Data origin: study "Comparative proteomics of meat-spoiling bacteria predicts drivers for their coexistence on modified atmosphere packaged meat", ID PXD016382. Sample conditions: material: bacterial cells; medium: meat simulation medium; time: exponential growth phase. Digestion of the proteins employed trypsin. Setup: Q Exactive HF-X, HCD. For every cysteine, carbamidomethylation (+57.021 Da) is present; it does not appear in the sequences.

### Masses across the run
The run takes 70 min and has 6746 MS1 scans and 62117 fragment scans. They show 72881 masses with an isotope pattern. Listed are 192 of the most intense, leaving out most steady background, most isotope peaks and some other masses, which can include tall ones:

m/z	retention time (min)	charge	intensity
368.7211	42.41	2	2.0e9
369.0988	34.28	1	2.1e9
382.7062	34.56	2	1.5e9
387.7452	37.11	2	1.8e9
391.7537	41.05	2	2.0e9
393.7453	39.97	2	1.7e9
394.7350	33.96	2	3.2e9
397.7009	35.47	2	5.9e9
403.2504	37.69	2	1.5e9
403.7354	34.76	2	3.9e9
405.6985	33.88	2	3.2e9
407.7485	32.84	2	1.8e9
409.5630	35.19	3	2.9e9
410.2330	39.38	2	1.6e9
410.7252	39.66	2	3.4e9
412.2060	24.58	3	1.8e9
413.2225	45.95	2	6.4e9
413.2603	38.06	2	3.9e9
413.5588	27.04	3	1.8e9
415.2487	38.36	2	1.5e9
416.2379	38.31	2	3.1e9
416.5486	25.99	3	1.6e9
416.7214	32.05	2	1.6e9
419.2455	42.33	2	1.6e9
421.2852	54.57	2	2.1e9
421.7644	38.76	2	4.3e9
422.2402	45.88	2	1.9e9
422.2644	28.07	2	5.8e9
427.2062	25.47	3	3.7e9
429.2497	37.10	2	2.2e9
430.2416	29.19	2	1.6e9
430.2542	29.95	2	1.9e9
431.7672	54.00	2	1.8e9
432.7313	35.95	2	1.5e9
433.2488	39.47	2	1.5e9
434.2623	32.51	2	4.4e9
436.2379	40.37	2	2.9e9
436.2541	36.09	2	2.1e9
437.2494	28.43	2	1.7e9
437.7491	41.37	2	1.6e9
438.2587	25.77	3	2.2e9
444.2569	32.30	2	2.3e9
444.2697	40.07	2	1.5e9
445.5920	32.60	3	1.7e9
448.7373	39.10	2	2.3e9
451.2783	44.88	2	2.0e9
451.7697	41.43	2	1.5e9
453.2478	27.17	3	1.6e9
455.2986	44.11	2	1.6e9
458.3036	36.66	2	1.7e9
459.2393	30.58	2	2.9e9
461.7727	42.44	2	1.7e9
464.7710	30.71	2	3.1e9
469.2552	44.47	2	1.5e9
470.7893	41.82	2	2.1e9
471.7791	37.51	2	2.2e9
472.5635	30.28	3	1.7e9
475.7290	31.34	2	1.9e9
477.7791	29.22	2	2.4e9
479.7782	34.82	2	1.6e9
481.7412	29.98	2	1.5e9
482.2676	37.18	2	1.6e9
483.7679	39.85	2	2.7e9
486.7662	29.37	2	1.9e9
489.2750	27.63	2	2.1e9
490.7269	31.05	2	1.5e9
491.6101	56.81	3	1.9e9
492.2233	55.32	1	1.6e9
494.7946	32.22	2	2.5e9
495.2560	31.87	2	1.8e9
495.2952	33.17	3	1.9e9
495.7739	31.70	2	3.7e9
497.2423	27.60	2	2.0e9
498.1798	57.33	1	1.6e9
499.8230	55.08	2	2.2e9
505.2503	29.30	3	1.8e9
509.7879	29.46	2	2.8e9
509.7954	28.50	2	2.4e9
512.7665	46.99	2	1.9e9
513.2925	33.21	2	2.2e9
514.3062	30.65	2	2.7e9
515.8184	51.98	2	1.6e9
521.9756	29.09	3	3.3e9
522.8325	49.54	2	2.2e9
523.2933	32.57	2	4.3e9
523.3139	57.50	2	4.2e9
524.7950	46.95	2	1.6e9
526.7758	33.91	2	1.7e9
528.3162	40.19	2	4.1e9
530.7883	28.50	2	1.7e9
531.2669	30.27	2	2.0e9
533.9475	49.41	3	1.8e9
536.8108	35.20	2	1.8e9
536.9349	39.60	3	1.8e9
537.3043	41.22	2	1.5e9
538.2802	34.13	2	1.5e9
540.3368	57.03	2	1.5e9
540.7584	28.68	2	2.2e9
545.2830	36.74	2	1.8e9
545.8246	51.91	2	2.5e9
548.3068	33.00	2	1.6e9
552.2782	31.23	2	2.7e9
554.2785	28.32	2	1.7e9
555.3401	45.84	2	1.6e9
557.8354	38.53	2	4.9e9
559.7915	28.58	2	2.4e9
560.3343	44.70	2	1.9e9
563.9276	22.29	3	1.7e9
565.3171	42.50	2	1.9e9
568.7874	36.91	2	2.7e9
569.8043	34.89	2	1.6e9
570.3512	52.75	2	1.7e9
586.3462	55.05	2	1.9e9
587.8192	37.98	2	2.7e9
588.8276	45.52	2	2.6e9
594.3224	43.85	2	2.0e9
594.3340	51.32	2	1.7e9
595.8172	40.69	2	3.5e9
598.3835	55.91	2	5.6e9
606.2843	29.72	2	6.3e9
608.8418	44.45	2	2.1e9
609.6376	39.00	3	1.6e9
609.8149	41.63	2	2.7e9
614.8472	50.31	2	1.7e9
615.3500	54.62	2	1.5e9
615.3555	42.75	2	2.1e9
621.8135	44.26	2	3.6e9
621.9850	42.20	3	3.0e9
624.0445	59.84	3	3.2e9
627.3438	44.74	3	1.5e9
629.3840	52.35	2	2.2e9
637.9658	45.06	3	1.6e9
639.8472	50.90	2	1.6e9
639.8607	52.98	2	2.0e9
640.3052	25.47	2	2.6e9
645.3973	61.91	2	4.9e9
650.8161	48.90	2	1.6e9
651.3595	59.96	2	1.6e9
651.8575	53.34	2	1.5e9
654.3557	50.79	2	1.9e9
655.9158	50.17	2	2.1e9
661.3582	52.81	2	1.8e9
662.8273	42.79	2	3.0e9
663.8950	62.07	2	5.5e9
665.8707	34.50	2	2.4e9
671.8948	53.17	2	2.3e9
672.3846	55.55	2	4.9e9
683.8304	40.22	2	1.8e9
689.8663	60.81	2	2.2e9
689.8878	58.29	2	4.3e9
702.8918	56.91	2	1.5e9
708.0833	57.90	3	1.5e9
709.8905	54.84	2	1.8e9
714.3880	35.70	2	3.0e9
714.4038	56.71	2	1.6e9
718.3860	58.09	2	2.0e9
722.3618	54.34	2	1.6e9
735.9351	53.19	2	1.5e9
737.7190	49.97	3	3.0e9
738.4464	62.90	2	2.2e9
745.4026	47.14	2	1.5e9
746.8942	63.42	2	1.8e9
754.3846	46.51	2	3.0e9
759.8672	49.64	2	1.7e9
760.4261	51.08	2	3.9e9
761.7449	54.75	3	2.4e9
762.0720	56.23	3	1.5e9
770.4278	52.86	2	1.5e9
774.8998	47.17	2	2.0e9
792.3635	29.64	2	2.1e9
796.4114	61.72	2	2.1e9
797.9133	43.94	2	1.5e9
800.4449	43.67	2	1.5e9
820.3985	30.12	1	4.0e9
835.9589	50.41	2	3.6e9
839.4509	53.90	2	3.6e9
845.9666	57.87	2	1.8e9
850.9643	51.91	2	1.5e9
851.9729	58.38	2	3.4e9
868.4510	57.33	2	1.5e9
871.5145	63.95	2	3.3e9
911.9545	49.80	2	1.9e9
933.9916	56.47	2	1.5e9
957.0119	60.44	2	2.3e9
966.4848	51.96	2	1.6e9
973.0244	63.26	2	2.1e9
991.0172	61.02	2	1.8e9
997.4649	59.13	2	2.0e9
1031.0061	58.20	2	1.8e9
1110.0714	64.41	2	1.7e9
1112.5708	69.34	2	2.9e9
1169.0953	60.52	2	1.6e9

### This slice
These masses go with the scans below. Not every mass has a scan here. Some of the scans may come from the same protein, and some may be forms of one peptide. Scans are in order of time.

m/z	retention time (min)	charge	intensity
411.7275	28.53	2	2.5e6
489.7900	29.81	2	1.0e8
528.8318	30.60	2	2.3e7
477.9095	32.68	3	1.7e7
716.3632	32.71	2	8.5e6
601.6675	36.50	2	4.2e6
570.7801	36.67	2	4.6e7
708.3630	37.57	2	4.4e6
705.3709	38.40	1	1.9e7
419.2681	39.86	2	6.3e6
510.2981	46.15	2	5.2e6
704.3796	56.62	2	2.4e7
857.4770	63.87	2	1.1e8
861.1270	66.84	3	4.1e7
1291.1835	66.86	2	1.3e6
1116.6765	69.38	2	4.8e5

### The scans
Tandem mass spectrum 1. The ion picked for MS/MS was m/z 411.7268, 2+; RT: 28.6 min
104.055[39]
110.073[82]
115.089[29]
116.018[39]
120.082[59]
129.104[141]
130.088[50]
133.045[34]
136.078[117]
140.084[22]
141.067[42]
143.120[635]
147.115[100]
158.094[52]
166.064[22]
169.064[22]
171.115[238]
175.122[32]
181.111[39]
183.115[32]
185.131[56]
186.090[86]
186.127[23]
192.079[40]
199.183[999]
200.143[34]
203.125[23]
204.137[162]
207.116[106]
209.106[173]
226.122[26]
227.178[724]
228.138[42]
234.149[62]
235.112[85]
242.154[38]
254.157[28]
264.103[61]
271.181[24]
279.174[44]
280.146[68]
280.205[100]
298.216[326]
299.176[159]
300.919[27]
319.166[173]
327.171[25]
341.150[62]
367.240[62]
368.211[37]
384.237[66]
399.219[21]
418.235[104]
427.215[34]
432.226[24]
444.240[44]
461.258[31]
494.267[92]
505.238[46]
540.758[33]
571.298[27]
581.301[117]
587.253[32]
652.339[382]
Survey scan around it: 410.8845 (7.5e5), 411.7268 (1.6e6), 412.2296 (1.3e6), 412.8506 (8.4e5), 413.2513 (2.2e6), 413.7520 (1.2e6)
Candidate peptides: {"AVAYVDGK": "99%"}
Matched peaks: y1 (147.12), y2 (204.14), y3 (319.17), y4 (418.24), y5 (581.30), y6 (652.34), b2 (171.12), b3 (242.15), y1-H2O (129.10), y1-NH3 (130.09), y2-H2O (186.13), a2 (143.12), Imm-Y (136.08)

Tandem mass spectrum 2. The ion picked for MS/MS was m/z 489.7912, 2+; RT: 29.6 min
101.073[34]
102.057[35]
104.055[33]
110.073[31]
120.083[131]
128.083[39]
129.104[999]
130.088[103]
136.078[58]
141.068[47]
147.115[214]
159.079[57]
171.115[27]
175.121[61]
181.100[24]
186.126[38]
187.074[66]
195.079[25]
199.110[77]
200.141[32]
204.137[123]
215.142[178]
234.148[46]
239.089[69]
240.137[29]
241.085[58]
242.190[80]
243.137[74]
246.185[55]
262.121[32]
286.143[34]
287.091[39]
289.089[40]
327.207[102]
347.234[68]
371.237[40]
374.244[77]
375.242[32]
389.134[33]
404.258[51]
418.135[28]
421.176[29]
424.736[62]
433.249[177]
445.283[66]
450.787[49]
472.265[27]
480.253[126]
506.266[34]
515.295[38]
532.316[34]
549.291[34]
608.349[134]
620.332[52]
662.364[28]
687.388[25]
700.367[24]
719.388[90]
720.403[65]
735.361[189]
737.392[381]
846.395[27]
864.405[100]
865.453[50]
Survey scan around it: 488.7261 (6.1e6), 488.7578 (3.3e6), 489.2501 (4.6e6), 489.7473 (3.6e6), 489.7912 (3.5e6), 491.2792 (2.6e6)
Candidate peptides: {"LKEYAGIGK": "99%"}
Matched peaks: y1 (147.12), y2 (204.14), y4 (374.24), y5 (445.28), y6 (608.35), y7 (737.39), y8++ (433.25), b2 (242.19), b3 (371.24), b6 (662.36), y1-H2O (129.10), y1-NH3 (130.09), y2-H2O (186.13), y7-H2O (719.39), y8-NH3++ (424.74), int EYAG (421.18), Imm-E (102.06), Imm-Y (136.08)

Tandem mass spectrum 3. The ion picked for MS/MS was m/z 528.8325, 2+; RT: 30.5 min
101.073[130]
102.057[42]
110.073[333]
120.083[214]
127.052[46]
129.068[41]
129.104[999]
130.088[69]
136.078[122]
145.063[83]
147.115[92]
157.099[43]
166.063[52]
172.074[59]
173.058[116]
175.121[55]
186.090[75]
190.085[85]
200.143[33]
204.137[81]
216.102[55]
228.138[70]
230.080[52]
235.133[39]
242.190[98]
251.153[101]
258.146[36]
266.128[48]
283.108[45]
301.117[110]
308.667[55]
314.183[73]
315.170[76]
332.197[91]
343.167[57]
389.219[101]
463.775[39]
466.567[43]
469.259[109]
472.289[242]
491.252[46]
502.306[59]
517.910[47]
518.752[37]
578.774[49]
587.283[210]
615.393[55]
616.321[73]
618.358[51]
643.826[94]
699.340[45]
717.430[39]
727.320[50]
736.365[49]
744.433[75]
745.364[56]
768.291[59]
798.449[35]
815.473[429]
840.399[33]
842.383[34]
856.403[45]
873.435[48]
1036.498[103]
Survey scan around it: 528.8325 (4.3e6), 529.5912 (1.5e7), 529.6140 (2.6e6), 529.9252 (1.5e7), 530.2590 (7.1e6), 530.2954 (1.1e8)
Candidate peptides: {"IKAEIINQK": "99%"}
Matched peaks: y1 (147.12), y3 (389.22), y4 (502.31), y5 (615.39), y6 (744.43), y7 (815.47), y8++ (472.29), b2 (242.19), y1-H2O (129.10), y1-NH3 (130.09), y2-NH3 (258.15), y7-NH3 (798.45), y8-NH3++ (463.78), Imm-Q (101.07), Imm-E (102.06)

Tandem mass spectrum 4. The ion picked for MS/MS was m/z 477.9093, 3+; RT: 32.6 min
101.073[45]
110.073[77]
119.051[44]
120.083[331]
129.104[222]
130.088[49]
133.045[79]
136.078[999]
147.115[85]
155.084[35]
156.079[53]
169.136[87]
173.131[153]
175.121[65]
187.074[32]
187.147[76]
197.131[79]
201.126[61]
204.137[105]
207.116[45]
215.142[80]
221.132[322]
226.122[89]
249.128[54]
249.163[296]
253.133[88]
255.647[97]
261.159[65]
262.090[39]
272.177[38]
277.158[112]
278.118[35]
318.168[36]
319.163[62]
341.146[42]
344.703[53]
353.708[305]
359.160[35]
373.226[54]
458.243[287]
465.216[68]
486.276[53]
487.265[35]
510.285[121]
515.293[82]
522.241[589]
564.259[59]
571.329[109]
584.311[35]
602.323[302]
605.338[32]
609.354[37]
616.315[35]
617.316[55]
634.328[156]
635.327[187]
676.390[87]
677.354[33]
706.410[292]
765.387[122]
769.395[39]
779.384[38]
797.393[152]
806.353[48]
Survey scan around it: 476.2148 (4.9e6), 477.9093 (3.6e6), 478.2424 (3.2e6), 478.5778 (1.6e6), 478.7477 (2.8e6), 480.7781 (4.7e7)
Candidate peptides: {"FKGETAYLGGM[Oxidation]NK": "99%"}
Matched peaks: y1 (147.12), y2 (261.16), y4 (465.22), y5 (522.24), y6 (635.33), y6++ (318.17), b6 (634.33), b7 (797.39), y1-H2O (129.10), y1-NH3 (130.09), y5-CH4SO (458.24), y6-CH4SO (571.33), b6-H2O (616.32), b7-H2O (779.38), a7 (769.40), int GGM[Oxidation] (262.09), int GETA (359.16), Imm-F (120.08), Imm-Y (136.08)

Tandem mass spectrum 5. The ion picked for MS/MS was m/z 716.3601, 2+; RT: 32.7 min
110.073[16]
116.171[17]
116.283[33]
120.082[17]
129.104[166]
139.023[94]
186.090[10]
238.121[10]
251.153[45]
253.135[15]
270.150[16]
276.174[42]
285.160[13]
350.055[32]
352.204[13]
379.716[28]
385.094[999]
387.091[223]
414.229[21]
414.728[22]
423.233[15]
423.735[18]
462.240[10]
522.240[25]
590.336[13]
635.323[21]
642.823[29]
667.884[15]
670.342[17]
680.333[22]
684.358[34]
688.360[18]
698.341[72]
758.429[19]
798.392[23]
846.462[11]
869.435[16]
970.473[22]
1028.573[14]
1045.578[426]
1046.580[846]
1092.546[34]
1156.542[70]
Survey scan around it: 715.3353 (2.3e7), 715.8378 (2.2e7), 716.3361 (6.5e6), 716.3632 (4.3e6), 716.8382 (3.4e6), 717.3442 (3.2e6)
Candidate peptides: {"FKGETAYLGGM[Oxidation]NK": "90%"}
Matched peaks: y5 (522.24), y6 (635.32), y7 (798.39), y8 (869.44), y9 (970.47), y11 (1156.54), y12++ (642.82), b2 (276.17), b4 (462.24), y1-H2O (129.10), y11-CH4SO (1092.55), precursor-CH4SO++ (684.36), Imm-F (120.08)

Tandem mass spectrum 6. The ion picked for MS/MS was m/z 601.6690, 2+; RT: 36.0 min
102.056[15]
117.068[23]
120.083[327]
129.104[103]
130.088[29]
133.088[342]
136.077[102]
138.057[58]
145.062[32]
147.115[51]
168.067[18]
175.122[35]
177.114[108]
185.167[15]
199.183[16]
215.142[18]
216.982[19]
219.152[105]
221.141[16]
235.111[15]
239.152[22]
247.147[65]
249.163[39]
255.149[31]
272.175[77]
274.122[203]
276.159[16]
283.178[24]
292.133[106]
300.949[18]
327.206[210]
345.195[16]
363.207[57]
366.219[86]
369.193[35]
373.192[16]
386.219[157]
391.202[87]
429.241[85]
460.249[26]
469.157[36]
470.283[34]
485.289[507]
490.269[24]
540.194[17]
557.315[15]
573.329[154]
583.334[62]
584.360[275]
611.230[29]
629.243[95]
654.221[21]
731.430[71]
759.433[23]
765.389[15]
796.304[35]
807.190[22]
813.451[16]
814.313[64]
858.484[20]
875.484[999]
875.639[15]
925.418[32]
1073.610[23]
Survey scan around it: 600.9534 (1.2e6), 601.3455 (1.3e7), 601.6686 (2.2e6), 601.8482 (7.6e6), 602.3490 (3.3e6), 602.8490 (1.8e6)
Candidate peptides: unassigned

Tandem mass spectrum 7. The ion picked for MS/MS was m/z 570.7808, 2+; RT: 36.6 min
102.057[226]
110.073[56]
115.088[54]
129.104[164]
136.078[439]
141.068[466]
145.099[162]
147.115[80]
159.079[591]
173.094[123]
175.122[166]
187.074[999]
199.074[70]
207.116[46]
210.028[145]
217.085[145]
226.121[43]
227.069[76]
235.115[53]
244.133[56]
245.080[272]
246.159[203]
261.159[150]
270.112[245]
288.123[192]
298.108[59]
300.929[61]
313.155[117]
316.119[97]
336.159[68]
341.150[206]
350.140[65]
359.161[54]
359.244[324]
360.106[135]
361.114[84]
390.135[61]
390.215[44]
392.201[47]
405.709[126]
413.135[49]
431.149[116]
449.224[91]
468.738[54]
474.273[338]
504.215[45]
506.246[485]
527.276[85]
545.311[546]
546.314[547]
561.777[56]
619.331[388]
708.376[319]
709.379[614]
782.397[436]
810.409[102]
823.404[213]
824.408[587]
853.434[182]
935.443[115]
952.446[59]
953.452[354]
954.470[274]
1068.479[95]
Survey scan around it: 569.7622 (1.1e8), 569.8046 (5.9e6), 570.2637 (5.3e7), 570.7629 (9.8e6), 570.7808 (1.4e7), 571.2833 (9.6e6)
Candidate peptides: {"GETAYLGGMNK": "99%"}
Matched peaks: y1 (147.12), y2 (261.16), y3 (392.20), y4 (449.22), y5 (506.25), y6 (619.33), y7 (782.40), y8 (853.43), b2 (187.07), b3 (288.12), b4 (359.16), y1-H2O (129.10), y2-NH3 (244.13), y9-H2O++ (468.74), b3-H2O (270.11), b4-H2O (341.15), b5-H2O (504.22), a2 (159.08), precursor-H2O++ (561.78), int TAY (336.16), Imm-E (102.06), Imm-Y (136.08)
Likely also present: ADEDYADIAR/2 at m/z 569.76, with y1 (175.12), y2 (246.16), b3 (316.12), y3 (359.24), b4 (431.15), y4 (474.27), y5 (545.31), y6 (708.38), y7 (823.40), y8 (952.45)

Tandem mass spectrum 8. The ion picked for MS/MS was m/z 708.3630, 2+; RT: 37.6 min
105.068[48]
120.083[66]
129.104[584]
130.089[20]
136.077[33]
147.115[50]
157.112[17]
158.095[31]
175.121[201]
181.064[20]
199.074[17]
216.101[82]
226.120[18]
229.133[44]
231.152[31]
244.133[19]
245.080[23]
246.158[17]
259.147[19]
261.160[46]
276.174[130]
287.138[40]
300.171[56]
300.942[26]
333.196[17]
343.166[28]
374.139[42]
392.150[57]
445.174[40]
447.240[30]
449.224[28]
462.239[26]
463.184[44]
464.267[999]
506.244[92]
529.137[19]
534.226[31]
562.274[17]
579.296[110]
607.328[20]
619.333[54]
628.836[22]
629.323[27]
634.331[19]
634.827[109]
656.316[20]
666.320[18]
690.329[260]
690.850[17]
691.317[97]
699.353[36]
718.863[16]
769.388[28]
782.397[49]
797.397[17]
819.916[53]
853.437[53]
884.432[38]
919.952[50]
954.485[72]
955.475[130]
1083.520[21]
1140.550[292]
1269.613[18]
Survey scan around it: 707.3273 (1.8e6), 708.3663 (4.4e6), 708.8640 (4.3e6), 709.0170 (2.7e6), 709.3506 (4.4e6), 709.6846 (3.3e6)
Against scan 5, the neutral mass is about 15.99 Da lighter. Recurring here: scan 5's b2 and b4. Shifted by that mass: scan 5's y5 to 506.24, y6 to 619.33, y7 to 782.40, y8 to 853.44, y9 to 954.49.
Candidate peptides: {"FKGETAYLGGMNK": "99%"}
Matched peaks: y1 (147.12), y2 (261.16), y4 (449.22), y5 (506.24), y6 (619.33), y7 (782.40), y8 (853.44), y9 (954.49), y10 (1083.52), y11 (1140.55), y12++ (634.83), b2 (276.17), b3 (333.20), b4 (462.24), b6 (634.33), b7 (797.40), b12 (1269.61), y1-H2O (129.10), y1-NH3 (130.09), y2-NH3 (244.13), b2-NH3 (259.15), precursor-H2O++ (699.35), Imm-F (120.08), Imm-Y (136.08)

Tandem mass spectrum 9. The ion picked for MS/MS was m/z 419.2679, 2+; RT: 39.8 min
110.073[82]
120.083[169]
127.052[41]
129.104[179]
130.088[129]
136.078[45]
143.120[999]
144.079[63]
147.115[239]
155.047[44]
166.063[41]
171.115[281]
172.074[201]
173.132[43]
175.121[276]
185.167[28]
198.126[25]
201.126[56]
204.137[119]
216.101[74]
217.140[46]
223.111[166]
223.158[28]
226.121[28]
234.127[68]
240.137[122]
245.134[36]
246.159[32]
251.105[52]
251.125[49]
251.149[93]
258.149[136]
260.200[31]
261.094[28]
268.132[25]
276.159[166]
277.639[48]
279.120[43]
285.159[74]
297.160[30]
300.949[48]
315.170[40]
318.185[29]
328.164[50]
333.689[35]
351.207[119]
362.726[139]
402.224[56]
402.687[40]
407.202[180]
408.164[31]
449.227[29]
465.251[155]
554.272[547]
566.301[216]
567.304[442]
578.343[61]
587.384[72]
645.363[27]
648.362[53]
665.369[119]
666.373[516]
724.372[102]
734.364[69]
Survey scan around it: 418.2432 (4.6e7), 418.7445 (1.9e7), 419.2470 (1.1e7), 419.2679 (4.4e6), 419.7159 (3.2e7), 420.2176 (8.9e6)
Candidate peptides: {"LHVDIIK": "90%"}
Matched peaks: y1 (147.12), y2 (260.20), y5 (587.38), y6++ (362.73), b4 (465.25), b5 (578.34), y1-H2O (129.10), y1-NH3 (130.09), a2 (223.16), Imm-H (110.07)

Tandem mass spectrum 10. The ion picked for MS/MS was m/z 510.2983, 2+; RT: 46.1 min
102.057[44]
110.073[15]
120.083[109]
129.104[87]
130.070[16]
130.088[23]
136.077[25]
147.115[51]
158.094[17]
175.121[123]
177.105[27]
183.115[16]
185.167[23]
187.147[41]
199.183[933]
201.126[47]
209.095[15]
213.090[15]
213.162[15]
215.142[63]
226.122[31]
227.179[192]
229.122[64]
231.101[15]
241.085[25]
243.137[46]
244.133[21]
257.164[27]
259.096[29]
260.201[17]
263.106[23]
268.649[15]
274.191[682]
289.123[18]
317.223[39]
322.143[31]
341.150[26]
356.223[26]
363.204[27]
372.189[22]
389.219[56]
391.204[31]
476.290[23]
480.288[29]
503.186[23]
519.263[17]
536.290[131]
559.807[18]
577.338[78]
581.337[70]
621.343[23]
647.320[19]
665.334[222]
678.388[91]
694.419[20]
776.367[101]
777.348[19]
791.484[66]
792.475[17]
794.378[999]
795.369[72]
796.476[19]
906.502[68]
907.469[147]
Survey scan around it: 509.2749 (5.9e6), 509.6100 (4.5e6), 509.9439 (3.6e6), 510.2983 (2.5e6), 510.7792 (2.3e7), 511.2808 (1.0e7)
Candidate peptides: {"IDLTTLSTR": "90%"}
Matched peaks: y1 (175.12), y3 (363.20), y4 (476.29), y5 (577.34), y6 (678.39), y8 (906.50), b2 (229.12), y1-NH3 (158.09), a2 (201.13)
Likely also present: DKFPGGETLTYGLK/3 at m/z 509.28, with y1 (147.12), b2 (244.13), y2 (260.20), y3 (317.22), b3 (391.20), y4 (480.29), y5 (581.34), y6 (694.42)

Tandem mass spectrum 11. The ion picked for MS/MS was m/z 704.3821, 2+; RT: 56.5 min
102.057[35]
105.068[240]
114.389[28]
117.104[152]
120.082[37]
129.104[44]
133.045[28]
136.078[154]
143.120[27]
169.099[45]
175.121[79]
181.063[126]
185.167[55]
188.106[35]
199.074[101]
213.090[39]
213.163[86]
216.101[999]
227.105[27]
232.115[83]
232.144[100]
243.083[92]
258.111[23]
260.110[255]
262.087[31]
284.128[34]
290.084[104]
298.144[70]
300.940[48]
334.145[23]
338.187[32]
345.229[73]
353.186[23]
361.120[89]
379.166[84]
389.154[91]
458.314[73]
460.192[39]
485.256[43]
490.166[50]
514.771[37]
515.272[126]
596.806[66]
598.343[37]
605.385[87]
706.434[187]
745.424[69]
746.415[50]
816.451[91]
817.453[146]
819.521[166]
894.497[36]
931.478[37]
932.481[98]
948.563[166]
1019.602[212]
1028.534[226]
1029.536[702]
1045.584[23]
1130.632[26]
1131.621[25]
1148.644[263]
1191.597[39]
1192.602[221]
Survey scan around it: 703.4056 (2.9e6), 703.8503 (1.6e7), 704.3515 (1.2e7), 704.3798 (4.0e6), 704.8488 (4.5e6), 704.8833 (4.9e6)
Candidate peptides: {"VCEAELTFIIGR": "99%"}
Matched peaks: y1 (175.12), y2 (232.14), y3 (345.23), y4 (458.31), y5 (605.39), y6 (706.43), y7 (819.52), y8 (948.56), y9 (1019.60), y10 (1148.64), b2 (260.11), b3 (389.15), b4 (460.19), y10-H2O (1130.63), y10-NH3 (1131.62), a2 (232.12), int CEA (361.12), int CEAE (490.17), Imm-E (102.06), Imm-F (120.08), Imm-C(cam) (133.05)
Likely also present: SQYPDAFLFYR/2 at m/z 703.85, with b2 (216.10), y2 (338.19), b3 (379.17), y3 (485.26), y4 (598.34), y6 (816.45), y7 (931.48), y8 (1028.53), y9 (1191.60)

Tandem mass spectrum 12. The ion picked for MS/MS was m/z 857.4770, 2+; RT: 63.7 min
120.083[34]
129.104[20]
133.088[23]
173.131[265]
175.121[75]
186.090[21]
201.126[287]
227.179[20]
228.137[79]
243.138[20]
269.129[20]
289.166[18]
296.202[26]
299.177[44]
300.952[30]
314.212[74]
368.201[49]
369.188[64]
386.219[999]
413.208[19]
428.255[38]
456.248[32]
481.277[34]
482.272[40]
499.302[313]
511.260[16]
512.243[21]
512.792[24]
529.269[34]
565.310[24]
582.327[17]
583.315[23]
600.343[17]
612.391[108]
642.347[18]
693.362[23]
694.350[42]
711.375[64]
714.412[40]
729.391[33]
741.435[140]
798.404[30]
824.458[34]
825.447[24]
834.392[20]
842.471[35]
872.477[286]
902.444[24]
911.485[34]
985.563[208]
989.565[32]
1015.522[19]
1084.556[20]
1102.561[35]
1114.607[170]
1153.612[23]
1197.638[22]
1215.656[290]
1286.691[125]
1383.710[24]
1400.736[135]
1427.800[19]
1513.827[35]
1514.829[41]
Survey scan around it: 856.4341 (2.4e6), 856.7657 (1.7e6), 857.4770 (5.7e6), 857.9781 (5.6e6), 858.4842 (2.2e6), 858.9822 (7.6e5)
Candidate peptides: {"SILNATEIMELIPNR": "99%"}
Matched peaks: y1 (175.12), y2 (289.17), y3 (386.22), y4 (499.30), y5 (612.39), y6 (741.44), y7 (872.48), y8 (985.56), y9 (1114.61), y10 (1215.66), y11 (1286.69), y12 (1400.74), y13 (1513.83), b2 (201.13), b3 (314.21), b4 (428.26), b6 (600.34), b7 (729.39), b8 (842.47), b10 (1102.56), y12-NH3 (1383.71), b3-H2O (296.20), b5-NH3 (482.27), b6-H2O (582.33), b6-NH3 (583.32), b7-H2O (711.38), b8-H2O (824.46), b8-NH3 (825.45), b10-H2O (1084.56), b11-H2O (1197.64), a2 (173.13), int NA (186.09), int IL (227.18), int LN (228.14), int EI (243.14), int LNA (299.18), y13 isotope (1514.83)

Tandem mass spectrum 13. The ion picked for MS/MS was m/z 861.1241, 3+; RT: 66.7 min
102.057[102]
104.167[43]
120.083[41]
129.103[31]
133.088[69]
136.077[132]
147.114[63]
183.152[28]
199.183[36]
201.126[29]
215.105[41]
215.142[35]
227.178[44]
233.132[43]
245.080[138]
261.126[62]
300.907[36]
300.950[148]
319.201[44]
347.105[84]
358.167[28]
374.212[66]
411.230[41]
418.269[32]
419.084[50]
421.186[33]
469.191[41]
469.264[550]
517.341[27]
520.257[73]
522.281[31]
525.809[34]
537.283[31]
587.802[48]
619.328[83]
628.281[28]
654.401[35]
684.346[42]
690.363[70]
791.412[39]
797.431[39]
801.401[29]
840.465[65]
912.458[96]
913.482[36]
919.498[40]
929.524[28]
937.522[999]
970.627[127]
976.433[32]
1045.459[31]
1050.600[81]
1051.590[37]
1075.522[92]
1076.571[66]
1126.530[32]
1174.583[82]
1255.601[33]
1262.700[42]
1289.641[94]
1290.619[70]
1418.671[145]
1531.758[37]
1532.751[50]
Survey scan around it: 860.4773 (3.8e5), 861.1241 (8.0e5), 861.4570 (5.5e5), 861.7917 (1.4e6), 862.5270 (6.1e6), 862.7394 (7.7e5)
Candidate peptides: {"YPIYFIDYVDELIPGEHVVATK": "98%"}
Matched peaks: y1 (147.11), y3 (319.20), y4 (418.27), y5 (517.34), y6 (654.40), y8 (840.47), y9 (937.52), y9++ (469.26), y10 (1050.60), y10++ (525.81), b2 (261.13), b3 (374.21), b4 (537.28), b5 (684.35), b6 (797.43), b7 (912.46), b8 (1075.52), b9 (1174.58), b10 (1289.64), b11 (1418.67), b12 (1531.76), y1-H2O (129.10), y4-NH3++ (201.13), y9-H2O (919.50), a2 (233.13), int LI-CO (199.18), int VD (215.11), int LI (227.18), int DE (245.08), int DEL (358.17), int PGEH (421.19), int PGEHV (520.26), int PGEHVV (619.33), Imm-E (102.06), Imm-F (120.08), Imm-Y (136.08), b12 isotope (1532.75)

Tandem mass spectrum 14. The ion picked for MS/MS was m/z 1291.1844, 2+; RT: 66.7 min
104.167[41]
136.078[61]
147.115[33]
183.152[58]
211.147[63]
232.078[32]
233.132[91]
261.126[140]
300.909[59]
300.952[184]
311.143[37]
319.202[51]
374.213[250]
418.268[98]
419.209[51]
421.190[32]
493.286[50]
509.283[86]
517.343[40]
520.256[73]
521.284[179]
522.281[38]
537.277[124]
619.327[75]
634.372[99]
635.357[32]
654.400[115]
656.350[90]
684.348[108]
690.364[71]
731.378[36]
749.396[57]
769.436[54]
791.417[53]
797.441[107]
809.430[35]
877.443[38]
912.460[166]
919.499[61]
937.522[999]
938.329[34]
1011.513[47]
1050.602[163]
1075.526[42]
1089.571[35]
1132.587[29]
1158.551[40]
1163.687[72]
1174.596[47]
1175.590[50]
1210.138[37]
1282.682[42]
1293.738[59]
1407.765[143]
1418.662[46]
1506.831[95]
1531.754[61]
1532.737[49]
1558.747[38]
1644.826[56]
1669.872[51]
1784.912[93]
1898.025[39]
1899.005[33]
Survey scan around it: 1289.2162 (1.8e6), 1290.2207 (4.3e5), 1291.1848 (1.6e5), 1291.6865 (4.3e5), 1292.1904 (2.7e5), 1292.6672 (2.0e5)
Same neutral mass as scan 13, in a different charge state and at about the same time. Shared peaks include scan 13's b12, y1, y3, y4, y5, y6, y9 and y10.
Candidate peptides: {"YPIYFIDYVDELIPGEHVVATK": "98%"}
Matched peaks: y1 (147.12), y3 (319.20), y4 (418.27), y5 (517.34), y6 (654.40), y9 (937.52), y10 (1050.60), y11 (1163.69), y13 (1407.77), y14 (1506.83), y16 (1784.91), y17 (1898.03), b2 (261.13), b3 (374.21), b4 (537.28), b5 (684.35), b6 (797.44), b7 (912.46), b8 (1075.53), b9 (1174.60), b11 (1418.66), b12 (1531.75), b13 (1644.83), y9-H2O (919.50), a2 (233.13), a4 (509.28), a5 (656.35), a6 (769.44), precursor-NH3++ (1282.68), int PI-CO (183.15), int PI (211.15), int YF (311.14), int PGEH (421.19), int PGEHV (520.26), int PIYF (521.28), int PGEHVV (619.33), int PIYFI (634.37), int PIYFID (749.40), Imm-Y (136.08), b9 isotope (1175.59)

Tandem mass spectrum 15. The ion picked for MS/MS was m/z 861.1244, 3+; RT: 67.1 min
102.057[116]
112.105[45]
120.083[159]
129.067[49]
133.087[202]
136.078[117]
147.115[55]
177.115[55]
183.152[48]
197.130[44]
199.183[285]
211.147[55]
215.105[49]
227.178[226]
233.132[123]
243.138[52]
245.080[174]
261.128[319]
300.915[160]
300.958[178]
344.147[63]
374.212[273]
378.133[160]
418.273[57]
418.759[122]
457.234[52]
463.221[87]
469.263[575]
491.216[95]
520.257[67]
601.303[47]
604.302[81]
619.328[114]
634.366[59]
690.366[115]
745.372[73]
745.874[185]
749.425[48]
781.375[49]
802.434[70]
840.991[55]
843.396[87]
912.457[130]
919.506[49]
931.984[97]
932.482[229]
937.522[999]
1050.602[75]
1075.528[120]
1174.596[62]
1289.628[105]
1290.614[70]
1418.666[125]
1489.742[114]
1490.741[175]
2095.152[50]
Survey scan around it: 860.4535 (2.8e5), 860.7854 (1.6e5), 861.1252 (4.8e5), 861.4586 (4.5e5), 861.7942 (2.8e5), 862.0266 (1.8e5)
Same precursor as scan 13 and at about the same time. Recurring here: scan 13's b9, b10, b11, y1, y4, y9, y9++ and y10.
Candidate peptides: {"YPIYFIDYVDELIPGEHVVATK": "98%"}
Matched peaks: y1 (147.12), y4 (418.27), y9 (937.52), y9++ (469.26), y10 (1050.60), b2 (261.13), b3 (374.21), b7 (912.46), b8 (1075.53), b9 (1174.60), b10 (1289.63), b11 (1418.67), y9-H2O (919.51), a2 (233.13), int PI-CO (183.15), int LI-CO (199.18), int PI (211.15), int VD (215.11), int LI (227.18), int EL (243.14), int DE (245.08), int VDE (344.15), int VDEL (457.23), int PGEHV (520.26), int PGEHVV (619.33), int PIYFI (634.37), Imm-E (102.06), Imm-F (120.08), Imm-Y (136.08)

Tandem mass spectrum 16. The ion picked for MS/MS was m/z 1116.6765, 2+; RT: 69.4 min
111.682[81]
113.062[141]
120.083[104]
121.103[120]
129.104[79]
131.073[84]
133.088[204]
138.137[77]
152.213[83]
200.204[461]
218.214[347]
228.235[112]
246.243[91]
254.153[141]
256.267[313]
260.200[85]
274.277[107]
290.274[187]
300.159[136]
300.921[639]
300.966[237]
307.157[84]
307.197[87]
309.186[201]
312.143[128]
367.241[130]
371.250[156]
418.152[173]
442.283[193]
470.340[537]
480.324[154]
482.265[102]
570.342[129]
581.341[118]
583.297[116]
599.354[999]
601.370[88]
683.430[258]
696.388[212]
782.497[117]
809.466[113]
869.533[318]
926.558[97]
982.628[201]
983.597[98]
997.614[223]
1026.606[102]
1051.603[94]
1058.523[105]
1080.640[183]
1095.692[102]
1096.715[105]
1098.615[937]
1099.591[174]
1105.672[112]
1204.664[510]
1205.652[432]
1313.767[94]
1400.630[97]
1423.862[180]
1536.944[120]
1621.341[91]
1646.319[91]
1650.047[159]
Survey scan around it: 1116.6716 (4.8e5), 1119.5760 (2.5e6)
Candidate peptides: {"PTMPGVLILEALAQAGSIPLLK": "90%"}
Matched peaks: y2 (260.20), y4 (470.34), y9 (926.56), y10 (997.61), y14 (1423.86), y15 (1536.94), y16 (1650.05), b6 (583.30), b7 (696.39), b8 (809.47), b10 (1051.60), y1-H2O (129.10), b3-H2O (312.14)

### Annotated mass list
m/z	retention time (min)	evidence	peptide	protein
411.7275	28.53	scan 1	AVAYVDGK	fabZ
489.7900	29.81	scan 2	LKEYAGIGK	fabZ
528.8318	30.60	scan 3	IKAEIINQK	HAD family hydrolase (A0AAW8RBX5)
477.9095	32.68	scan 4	FKGETAYLGGM[Oxidation]NK	fabZ
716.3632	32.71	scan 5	FKGETAYLGGM[Oxidation]NK	fabZ
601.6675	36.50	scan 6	no label	-
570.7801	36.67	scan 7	GETAYLGGMNK	fabZ
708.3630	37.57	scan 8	FKGETAYLGGMNK	fabZ
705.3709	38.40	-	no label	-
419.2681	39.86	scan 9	LHVDIIK	fabZ
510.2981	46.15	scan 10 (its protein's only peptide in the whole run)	IDLTTLSTR	Threonine/serine exporter (A0A2R8A3T7) (rests on one peptide)
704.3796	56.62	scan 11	VCEAELTFIIGR	fabZ
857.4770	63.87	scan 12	SILNATEIMELIPNR	fabZ
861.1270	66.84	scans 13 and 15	YPIYFIDYVDELIPGEHVVATK	fabZ
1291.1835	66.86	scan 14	YPIYFIDYVDELIPGEHVVATK	fabZ
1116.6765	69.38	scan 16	PTMPGVLILEALAQAGSIPLLK	fabZ

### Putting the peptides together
- Scans 1, 2, 4, 5, 7, 8, 9, 11, 12, 13, 14, 15 and 16: 9 peptides of 3-hydroxyacyl-[acyl-carrier-protein] dehydratase FabZ (fabZ, A0A2R7ZZH4). These scans cover residues 2-38, 55-76, 80-92, 107-130 and 132-143 of its 143 residues.